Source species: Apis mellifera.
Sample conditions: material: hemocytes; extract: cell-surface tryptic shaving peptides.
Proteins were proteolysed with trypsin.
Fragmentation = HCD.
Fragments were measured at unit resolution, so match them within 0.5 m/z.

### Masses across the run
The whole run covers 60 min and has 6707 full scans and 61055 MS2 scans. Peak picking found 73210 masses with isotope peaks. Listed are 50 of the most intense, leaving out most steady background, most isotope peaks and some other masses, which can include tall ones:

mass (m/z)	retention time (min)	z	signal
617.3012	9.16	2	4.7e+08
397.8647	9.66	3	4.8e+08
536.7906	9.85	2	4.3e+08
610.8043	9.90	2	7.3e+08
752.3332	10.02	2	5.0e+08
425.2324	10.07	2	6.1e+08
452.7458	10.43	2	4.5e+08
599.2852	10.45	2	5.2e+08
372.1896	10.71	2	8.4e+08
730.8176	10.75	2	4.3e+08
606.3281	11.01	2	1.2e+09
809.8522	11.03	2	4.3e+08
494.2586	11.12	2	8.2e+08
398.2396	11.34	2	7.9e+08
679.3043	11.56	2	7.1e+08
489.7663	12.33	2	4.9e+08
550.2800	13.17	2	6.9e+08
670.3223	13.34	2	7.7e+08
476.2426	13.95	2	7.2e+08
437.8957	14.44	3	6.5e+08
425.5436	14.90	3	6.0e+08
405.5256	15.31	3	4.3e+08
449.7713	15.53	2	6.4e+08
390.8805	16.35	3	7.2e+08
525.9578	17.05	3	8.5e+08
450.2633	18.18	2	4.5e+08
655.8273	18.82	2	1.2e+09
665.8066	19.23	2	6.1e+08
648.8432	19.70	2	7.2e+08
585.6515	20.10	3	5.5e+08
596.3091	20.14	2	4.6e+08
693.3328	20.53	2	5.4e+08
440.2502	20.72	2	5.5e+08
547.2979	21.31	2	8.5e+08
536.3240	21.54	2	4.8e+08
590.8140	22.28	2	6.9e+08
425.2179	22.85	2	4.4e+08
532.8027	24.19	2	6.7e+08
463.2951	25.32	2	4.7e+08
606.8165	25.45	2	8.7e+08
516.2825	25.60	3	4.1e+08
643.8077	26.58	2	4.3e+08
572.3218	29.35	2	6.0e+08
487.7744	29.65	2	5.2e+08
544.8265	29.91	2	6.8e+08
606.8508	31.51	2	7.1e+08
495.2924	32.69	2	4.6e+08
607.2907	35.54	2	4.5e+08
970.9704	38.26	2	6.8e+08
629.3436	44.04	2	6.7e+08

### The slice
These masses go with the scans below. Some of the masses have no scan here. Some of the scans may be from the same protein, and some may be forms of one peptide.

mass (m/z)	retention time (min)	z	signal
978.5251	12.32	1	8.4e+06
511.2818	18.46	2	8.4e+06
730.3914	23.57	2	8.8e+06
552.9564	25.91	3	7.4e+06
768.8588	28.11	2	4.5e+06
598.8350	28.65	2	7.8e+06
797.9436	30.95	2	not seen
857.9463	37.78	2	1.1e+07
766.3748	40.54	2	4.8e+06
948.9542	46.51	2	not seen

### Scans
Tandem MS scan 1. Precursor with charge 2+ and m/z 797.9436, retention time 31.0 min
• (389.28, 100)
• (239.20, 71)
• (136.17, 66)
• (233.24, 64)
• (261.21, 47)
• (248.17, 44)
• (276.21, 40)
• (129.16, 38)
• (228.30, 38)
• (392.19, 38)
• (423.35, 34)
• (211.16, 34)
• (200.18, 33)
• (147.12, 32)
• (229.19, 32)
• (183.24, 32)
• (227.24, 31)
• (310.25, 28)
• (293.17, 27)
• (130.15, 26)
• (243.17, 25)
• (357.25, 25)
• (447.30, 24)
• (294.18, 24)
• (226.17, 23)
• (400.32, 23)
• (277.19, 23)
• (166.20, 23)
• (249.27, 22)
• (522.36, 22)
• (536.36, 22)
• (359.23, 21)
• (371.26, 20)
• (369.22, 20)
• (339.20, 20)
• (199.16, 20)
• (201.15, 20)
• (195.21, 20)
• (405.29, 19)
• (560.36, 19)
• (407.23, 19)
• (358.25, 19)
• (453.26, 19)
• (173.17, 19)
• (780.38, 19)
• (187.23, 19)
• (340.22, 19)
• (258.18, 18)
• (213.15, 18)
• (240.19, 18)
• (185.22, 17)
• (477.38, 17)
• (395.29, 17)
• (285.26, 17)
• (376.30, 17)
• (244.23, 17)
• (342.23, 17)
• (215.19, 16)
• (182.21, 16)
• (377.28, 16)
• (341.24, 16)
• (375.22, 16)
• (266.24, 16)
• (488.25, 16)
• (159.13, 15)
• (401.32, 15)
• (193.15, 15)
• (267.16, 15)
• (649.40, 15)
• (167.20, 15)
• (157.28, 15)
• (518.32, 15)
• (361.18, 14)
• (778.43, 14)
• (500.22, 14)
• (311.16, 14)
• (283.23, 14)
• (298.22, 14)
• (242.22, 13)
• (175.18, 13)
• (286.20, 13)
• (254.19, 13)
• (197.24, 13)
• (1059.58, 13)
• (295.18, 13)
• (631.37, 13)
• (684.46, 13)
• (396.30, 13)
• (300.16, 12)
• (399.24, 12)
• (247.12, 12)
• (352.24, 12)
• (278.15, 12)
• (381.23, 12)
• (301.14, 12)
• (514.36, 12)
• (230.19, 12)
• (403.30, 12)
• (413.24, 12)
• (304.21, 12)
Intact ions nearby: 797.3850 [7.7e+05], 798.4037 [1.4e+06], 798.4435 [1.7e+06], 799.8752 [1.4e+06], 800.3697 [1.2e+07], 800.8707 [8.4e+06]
Candidates:
1. HTAILLEQELAQTK (confident, 99%)
Peak assignments: 147.12: y1, 248.17: y2, 376.30: y3, 447.30: y4, 560.36: y5, 1059.58: y9, 239.20: b2, 310.25: b3, 423.35: b4, 536.36: b5, 649.40: b6, 778.43: b7, 129.16: y1-18, 359.23: y3-17, 405.29: b4-18, 518.32: b5-18, 631.37: b6-18, 211.16: a2, 395.29: a4

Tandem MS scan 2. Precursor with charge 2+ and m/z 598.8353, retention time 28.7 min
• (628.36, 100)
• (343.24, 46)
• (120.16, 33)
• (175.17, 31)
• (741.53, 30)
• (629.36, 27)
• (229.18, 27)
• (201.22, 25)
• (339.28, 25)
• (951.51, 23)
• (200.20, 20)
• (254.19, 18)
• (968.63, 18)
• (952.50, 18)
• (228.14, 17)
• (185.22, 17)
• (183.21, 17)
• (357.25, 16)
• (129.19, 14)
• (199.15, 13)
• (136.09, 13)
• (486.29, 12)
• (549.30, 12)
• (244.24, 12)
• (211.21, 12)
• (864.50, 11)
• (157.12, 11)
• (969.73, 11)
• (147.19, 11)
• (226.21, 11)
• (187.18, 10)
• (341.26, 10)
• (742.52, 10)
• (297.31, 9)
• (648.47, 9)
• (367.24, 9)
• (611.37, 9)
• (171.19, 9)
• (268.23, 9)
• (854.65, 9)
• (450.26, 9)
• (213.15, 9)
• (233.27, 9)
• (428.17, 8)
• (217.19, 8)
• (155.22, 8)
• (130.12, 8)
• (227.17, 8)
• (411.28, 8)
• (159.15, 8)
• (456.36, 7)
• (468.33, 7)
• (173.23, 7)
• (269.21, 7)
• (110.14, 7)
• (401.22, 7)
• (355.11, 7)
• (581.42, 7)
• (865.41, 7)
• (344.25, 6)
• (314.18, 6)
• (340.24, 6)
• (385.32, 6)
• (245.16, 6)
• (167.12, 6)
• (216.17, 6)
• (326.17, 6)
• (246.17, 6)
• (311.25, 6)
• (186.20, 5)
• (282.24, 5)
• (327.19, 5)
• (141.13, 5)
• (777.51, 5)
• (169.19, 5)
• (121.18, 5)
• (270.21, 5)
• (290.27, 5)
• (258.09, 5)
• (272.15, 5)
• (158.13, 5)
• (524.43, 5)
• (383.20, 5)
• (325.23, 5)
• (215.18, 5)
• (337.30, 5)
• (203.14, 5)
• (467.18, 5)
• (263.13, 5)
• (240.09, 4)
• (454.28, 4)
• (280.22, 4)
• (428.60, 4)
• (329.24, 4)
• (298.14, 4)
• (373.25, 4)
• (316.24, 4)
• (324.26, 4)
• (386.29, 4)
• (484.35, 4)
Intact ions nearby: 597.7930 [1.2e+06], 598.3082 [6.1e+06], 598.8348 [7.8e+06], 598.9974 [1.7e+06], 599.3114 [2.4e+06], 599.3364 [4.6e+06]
Candidates:
1. VENLLPLQDR (confident, 99%)
Peak assignments: 175.17: y1, 290.27: y2, 628.36: y5, 741.53: y6, 854.65: y7, 968.63: y8, 229.18: b2, 343.24: b3, 456.36: b4, 157.12: y1-18, 272.15: y2-18, 401.22: y3-17, 611.37: y5-17, 211.21: b2-18, 325.23: b3-18, 326.17: b3-17, 648.47: b6-18, 201.22: a2, 629.36: y5 13C, 742.52: y6 13C, 969.73: y8 13C

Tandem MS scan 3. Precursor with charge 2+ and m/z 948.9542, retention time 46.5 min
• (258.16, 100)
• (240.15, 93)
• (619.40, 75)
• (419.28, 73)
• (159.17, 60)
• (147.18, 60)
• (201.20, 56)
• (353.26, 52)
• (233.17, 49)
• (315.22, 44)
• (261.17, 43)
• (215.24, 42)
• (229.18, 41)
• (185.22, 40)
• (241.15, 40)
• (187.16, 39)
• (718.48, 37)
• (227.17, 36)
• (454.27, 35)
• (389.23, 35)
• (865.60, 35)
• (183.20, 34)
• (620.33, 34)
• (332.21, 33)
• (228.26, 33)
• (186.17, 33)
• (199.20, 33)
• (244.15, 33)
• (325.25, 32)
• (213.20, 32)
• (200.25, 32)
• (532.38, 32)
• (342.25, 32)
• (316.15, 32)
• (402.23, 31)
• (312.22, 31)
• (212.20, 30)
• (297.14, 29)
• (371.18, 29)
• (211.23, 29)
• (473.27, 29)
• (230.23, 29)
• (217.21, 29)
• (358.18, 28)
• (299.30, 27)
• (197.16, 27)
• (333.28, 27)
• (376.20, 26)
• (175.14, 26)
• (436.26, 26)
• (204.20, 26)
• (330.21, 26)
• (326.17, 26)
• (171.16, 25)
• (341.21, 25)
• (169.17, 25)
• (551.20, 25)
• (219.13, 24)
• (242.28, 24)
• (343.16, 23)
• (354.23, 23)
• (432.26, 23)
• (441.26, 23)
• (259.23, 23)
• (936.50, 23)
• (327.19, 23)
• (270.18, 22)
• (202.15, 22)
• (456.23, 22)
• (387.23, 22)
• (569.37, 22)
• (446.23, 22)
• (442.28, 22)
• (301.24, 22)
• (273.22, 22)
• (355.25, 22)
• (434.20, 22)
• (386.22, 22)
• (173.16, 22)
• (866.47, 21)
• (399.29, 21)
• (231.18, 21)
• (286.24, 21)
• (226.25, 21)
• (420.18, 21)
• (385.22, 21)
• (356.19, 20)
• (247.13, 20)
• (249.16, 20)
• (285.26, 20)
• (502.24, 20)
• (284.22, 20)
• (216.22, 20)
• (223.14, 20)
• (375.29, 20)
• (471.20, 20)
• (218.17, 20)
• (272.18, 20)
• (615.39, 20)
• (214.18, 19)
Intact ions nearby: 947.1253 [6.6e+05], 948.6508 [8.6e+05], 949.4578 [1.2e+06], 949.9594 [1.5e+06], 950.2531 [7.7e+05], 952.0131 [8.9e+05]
Candidates:
1. EQLTDMENAFVSLSNAK (confident, 99%)
Peak assignments: 147.18: y1, 218.17: y2, 332.21: y3, 419.28: y4, 532.38: y5, 619.40: y6, 718.48: y7, 865.60: y8, 936.50: y9, 258.16: b2, 371.18: b3, 240.15: b2-18, 353.26: b3-18, 454.27: b4-18, 569.37: b5-18, 420.18: y4 13C, 620.33: y6 13C, 866.47: y8 13C

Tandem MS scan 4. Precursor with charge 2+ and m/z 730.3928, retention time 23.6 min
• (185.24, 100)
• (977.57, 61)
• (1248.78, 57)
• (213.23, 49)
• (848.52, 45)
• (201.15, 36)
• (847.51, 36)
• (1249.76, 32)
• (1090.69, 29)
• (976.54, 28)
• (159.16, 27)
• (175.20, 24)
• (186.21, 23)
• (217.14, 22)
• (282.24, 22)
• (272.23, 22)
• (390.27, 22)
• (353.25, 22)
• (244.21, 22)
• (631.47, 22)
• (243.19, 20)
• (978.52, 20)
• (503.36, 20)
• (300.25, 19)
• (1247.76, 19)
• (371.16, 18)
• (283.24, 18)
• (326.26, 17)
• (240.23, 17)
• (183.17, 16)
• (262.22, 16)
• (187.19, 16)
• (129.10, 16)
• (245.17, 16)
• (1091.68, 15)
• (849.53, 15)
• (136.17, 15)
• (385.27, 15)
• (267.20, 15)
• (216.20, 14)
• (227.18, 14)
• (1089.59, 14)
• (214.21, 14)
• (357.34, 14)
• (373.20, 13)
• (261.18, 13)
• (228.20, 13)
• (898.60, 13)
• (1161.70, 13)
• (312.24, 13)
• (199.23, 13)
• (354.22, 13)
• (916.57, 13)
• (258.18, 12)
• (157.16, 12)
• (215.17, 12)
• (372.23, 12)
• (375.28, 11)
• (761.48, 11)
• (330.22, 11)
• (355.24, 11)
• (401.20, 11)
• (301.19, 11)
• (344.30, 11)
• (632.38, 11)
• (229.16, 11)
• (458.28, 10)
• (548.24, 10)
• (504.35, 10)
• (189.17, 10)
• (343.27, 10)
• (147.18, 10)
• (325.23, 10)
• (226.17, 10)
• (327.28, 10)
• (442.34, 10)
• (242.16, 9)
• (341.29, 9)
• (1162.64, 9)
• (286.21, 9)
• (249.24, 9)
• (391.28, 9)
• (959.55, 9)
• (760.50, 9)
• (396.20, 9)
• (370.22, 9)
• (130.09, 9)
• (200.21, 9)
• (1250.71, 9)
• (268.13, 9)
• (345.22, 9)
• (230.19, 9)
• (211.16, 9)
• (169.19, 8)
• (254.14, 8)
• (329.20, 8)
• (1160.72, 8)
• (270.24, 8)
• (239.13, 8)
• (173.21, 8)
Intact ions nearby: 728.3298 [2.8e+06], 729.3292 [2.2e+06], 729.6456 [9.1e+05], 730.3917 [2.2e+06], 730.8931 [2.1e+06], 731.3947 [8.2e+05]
Candidates:
1. LVSALESEQLGASR (confident, 99%)
Peak assignments: 175.20: y1, 262.22: y2, 390.27: y4, 503.36: y5, 631.47: y6, 760.50: y7, 847.51: y8, 976.54: y9, 1089.59: y10, 1160.72: y11, 1247.76: y12, 213.23: b2, 300.25: b3, 371.16: b4, 157.16: y1-18, 244.21: y2-18, 959.55: y9-17, 282.24: b3-18, 353.25: b4-18, 185.24: a2, 272.23: a3, 343.27: a4, 632.38: y6 13C

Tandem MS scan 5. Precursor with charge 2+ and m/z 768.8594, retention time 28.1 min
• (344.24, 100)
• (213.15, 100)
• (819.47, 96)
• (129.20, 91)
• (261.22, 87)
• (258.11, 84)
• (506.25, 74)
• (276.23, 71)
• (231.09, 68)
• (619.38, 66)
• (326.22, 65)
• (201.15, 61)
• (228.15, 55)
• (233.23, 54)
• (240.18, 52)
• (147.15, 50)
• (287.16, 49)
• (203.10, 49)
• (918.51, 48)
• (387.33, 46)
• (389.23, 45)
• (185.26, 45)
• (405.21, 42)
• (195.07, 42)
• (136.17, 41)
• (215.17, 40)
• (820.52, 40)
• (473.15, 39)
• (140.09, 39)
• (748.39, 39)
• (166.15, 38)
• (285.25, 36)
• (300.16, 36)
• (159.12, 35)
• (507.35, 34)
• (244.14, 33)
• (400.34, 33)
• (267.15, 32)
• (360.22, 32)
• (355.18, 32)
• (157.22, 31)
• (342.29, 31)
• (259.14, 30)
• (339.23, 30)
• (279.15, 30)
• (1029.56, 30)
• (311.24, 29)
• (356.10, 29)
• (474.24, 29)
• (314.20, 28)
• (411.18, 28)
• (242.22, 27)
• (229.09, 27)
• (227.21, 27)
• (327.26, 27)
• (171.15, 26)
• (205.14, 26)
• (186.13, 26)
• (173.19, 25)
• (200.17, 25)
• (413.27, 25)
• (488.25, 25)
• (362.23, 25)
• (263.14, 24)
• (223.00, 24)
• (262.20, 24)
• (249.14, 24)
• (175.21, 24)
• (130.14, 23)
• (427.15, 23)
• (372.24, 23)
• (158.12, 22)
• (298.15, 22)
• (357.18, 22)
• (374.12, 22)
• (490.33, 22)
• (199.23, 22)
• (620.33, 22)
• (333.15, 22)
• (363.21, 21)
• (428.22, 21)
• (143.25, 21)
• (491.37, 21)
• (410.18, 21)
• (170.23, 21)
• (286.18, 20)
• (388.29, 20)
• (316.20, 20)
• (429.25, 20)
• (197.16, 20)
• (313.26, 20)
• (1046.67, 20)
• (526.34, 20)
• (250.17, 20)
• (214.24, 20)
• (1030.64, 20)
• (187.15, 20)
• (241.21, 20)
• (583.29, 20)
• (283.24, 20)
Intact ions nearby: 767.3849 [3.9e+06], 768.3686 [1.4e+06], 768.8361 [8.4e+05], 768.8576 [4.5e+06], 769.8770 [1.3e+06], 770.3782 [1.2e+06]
Candidates:
1. ETMEQVAELTEEK (confident, 99%)
Peak assignments: 147.15: y1, 276.23: y2, 405.21: y3, 506.25: y4, 619.38: y5, 748.39: y6, 819.47: y7, 918.51: y8, 1046.67: y9, 231.09: b2, 362.23: b3, 488.25: y4-18, 1029.56: y9-17, 213.15: b2-18, 203.10: a2, 507.35: y4 13C, 620.33: y5 13C, 820.52: y7 13C, 1030.64: y9-17 13C

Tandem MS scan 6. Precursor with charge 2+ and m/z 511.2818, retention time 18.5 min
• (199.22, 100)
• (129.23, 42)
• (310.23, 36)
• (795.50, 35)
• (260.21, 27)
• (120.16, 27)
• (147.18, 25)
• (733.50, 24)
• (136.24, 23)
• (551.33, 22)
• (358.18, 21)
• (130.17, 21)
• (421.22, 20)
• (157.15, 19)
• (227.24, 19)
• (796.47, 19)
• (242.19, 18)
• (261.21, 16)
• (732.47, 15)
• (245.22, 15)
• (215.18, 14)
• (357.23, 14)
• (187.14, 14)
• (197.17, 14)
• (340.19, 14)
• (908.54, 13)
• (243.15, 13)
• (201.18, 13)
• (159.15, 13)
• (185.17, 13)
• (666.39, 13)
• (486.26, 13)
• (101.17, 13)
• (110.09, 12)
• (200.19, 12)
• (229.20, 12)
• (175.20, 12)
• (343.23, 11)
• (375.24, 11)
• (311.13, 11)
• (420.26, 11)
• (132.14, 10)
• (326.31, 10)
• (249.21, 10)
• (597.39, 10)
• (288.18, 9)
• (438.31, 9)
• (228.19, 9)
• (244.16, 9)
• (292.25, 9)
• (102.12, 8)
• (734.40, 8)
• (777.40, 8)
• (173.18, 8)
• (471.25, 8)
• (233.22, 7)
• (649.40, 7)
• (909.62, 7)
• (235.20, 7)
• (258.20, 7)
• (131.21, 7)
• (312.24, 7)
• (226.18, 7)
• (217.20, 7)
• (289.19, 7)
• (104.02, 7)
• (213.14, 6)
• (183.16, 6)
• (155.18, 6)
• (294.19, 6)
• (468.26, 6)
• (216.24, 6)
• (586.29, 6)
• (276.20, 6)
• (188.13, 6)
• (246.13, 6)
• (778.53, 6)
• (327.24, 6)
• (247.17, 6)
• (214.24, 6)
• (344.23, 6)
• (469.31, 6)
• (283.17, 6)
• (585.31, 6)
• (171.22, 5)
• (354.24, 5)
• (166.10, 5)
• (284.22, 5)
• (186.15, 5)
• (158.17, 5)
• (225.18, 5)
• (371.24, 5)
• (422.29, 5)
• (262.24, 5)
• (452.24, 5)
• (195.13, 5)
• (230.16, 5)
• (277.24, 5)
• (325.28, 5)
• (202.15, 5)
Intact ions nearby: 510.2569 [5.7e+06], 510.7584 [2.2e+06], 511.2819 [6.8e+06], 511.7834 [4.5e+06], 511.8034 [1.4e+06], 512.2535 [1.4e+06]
Candidates:
1. IIEDLQYK (confident, 98%)
Peak assignments: 147.18: y1, 310.23: y2, 438.31: y3, 551.33: y4, 276.20: y4(2+), 666.39: y5, 795.50: y6, 908.54: y7, 227.24: b2, 471.25: b4, 129.23: y1-18, 292.25: y2-18, 420.26: y3-18, 421.22: y3-17, 649.40: y5-17, 777.40: y6-18, 199.22: a2, 136.24: imm. Y, 422.29: y3-17 13C, 796.47: y6 13C, 909.62: y7 13C

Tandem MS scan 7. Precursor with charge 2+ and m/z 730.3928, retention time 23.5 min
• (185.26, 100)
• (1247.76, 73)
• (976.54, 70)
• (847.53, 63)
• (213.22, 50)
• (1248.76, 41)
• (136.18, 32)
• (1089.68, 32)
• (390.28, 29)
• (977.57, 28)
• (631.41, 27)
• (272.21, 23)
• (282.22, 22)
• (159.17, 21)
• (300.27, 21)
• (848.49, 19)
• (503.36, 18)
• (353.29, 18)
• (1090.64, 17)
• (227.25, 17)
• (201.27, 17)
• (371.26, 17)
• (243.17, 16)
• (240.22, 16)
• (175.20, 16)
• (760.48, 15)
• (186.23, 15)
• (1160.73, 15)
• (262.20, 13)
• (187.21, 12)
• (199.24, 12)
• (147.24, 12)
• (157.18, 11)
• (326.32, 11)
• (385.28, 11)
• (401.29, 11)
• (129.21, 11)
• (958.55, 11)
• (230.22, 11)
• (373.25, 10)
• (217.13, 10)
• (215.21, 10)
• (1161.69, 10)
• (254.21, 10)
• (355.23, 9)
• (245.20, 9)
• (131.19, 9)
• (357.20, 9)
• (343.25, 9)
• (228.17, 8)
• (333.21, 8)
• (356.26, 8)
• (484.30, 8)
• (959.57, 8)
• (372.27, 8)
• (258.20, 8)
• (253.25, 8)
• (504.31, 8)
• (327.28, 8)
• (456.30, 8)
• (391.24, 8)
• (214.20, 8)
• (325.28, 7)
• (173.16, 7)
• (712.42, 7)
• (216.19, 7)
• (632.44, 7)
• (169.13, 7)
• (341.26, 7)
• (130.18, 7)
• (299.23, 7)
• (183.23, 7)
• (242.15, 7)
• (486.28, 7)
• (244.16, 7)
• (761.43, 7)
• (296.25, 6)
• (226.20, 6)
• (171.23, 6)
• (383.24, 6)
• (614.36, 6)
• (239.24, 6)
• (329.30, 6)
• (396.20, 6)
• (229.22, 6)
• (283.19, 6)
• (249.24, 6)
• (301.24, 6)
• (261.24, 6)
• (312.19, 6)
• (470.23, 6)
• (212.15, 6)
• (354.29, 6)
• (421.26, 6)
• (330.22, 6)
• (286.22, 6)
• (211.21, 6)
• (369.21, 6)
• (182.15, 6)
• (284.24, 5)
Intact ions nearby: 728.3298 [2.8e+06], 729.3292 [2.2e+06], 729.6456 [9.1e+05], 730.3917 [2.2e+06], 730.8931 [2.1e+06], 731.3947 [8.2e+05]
The same precursor as scan 4 and at about the same time. The peaks in common include scan 4's y5, y6, y7, y8, y9, y10, y11 and y12.
Candidates:
1. LVSALESEQLGASR (confident, 99%)
Peak assignments: 175.20: y1, 262.20: y2, 333.21: y3, 390.28: y4, 503.36: y5, 631.41: y6, 760.48: y7, 847.53: y8, 976.54: y9, 1089.68: y10, 1160.73: y11, 1247.76: y12, 213.22: b2, 300.27: b3, 371.26: b4, 484.30: b5, 157.18: y1-18, 245.20: y2-17, 373.25: y4-17, 486.28: y5-17, 614.36: y6-17, 958.55: y9-18, 282.22: b3-18, 353.29: b4-18, 185.26: a2, 272.21: a3, 343.25: a4, 456.30: a5, 391.24: y4 13C, 504.31: y5 13C, 632.44: y6 13C, 761.43: y7 13C, 848.49: y8 13C, 959.57: y9-18 13C, 977.57: y9 13C, 1090.64: y10 13C, 1161.69: y11 13C, 1248.76: y12 13C

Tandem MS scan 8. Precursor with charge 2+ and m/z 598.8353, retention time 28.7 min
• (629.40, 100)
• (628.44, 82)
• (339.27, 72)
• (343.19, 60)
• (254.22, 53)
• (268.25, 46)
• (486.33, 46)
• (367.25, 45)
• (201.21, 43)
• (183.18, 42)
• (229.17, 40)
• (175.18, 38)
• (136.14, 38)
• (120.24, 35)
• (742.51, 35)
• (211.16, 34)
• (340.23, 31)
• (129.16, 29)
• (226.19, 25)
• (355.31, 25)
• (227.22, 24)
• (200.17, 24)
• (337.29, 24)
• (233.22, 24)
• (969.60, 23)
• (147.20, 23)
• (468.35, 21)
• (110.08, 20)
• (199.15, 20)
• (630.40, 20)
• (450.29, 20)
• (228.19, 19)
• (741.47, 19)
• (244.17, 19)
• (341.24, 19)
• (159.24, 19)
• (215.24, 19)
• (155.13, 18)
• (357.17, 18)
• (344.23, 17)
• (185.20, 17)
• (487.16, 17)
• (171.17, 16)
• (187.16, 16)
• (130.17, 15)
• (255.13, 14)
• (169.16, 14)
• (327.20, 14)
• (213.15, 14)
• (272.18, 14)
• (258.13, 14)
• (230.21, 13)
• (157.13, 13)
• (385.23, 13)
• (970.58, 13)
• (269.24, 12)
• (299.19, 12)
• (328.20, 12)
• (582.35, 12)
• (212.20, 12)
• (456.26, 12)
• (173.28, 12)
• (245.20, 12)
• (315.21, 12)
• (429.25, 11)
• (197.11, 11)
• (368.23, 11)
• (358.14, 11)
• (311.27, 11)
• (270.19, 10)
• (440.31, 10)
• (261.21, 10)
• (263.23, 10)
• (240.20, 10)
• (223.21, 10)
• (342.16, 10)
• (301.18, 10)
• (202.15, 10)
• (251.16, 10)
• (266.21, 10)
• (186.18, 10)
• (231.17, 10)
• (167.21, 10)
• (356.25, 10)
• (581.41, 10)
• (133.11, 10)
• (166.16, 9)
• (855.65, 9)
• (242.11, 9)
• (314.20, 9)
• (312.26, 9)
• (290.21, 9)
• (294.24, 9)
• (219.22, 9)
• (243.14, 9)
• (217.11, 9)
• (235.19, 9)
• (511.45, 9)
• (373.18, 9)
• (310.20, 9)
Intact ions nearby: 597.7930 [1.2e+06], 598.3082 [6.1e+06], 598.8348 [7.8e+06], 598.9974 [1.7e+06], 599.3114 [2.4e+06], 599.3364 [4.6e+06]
Same precursor as scan 2 and at about the same time. Shared peaks include scan 2's b2, b3, b4, y1, y2, y5 and y6.
Candidates:
1. VENLLPLQDR (probable, 90%)
Peak assignments: 175.18: y1, 290.21: y2, 628.44: y5, 741.47: y6, 229.17: b2, 343.19: b3, 456.26: b4, 157.13: y1-18, 211.16: b2-18, 201.21: a2, 315.21: a3

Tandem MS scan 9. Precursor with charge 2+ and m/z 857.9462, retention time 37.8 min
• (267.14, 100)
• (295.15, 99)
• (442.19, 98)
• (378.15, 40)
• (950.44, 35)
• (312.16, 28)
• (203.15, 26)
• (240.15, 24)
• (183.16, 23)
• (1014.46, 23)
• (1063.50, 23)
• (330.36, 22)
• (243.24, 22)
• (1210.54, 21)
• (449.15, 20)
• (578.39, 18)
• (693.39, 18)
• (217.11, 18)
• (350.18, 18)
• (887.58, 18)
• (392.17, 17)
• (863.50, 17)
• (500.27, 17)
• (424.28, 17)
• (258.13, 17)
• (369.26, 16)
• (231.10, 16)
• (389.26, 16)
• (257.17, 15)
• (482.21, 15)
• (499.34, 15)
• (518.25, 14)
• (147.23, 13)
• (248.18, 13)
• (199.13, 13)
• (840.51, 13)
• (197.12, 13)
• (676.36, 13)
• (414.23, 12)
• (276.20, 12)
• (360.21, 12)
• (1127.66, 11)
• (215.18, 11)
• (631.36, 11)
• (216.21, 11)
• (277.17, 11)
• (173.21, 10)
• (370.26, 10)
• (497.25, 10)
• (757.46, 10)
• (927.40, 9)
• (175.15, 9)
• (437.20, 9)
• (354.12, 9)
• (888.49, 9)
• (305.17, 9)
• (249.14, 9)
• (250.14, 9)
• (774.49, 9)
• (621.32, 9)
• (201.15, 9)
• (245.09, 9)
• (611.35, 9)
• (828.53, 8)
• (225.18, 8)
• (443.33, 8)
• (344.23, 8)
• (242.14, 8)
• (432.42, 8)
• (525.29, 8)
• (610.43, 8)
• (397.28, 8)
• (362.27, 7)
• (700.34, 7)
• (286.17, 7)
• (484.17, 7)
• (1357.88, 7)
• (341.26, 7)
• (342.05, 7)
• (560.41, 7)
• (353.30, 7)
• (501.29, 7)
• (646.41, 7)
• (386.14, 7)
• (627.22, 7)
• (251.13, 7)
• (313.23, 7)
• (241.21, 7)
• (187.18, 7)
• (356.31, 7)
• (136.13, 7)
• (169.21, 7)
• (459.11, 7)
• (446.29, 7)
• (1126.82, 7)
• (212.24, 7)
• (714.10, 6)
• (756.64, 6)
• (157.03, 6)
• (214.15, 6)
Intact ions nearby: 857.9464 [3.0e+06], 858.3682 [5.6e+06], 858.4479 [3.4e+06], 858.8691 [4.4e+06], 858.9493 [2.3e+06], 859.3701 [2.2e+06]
Candidates:
1. ISELEQQLQQEIEK (confident, 99%)
Peak assignments: 147.23: y1, 276.20: y2, 389.26: y3, 518.25: y4, 646.41: y5, 774.49: y6, 887.58: y7, 693.39: y11(2+), 201.15: b2, 330.36: b3, 700.34: b6, 828.53: b7, 258.13: y2-18, 500.27: y4-18, 757.46: y6-17, 183.16: b2-18, 312.16: b3-18, 173.21: a2, 888.49: y7 13C

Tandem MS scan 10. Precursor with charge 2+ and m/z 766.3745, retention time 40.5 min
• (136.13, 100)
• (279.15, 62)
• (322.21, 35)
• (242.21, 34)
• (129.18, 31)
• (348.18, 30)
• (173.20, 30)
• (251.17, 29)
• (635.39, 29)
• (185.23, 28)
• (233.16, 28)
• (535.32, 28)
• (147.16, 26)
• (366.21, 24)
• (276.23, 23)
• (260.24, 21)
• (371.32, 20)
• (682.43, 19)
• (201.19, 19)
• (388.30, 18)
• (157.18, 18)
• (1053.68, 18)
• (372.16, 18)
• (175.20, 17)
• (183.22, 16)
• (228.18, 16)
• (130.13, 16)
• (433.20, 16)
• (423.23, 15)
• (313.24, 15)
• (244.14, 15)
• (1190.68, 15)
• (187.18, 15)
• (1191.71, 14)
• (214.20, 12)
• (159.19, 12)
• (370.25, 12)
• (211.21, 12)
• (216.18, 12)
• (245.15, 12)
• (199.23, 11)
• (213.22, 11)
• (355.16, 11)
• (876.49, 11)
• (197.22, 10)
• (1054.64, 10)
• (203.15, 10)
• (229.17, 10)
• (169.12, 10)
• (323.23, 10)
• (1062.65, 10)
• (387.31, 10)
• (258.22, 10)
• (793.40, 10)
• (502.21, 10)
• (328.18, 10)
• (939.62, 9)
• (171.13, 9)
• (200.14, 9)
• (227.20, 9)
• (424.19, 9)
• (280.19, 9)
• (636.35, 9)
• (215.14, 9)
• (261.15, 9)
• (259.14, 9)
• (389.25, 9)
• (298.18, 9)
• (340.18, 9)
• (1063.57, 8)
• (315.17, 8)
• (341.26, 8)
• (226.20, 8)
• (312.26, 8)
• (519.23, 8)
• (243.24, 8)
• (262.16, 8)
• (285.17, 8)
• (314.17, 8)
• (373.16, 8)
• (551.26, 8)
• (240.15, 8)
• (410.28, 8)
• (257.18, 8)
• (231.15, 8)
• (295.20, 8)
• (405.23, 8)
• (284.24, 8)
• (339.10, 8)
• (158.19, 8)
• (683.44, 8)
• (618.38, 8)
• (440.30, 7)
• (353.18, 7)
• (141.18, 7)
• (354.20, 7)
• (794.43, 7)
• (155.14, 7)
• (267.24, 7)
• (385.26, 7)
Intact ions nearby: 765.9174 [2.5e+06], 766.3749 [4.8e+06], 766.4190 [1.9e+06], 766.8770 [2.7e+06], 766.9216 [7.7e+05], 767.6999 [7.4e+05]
Candidates:
1. YDSLNEQFFQLK (confident, 99%)
Peak assignments: 147.16: y1, 260.24: y2, 388.30: y3, 535.32: y4, 682.43: y5, 939.62: y7, 1053.68: y8, 279.15: b2, 366.21: b3, 129.18: y1-18, 242.21: y2-18, 370.25: y3-18, 618.38: y10-18(2+), 348.18: b3-18, 251.17: a2, 683.44: y5 13C, 1054.64: y8 13C

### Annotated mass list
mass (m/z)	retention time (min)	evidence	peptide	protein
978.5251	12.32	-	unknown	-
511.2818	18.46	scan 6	IIEDLQYK	Golgin subfamily A member 2 (A0A7M7RAK4)
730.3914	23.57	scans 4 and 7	LVSALESEQLGASR	Golgin subfamily A member 2 (A0A7M7RAK4)
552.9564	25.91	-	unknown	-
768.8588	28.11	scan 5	ETMEQVAELTEEK	Golgin subfamily A member 2 (A0A7M7RAK4)
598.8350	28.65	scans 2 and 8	VENLLPLQDR	Golgin subfamily A member 2 (A0A7M7RAK4)
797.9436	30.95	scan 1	HTAILLEQELAQTK	Golgin subfamily A member 2 (A0A7M7RAK4)
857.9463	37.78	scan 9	ISELEQQLQQEIEK	Golgin subfamily A member 2 (A0A7M7RAK4)
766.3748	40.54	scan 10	YDSLNEQFFQLK	Golgin subfamily A member 2 (A0A7M7RAK4)
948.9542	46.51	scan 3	EQLTDMENAFVSLSNAK	Golgin subfamily A member 2 (A0A7M7RAK4)

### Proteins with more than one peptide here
- Scans 1, 2, 3, 4, 5, 6, 7, 8, 9 and 10: 8 peptides of Golgin subfamily A member 2 (LOC551520, A0A7M7RAK4). These scans cover residues 308-319, 378-391, 432-439, 447-470, 525-538, 548-564 and 716-728 of its 873 residues.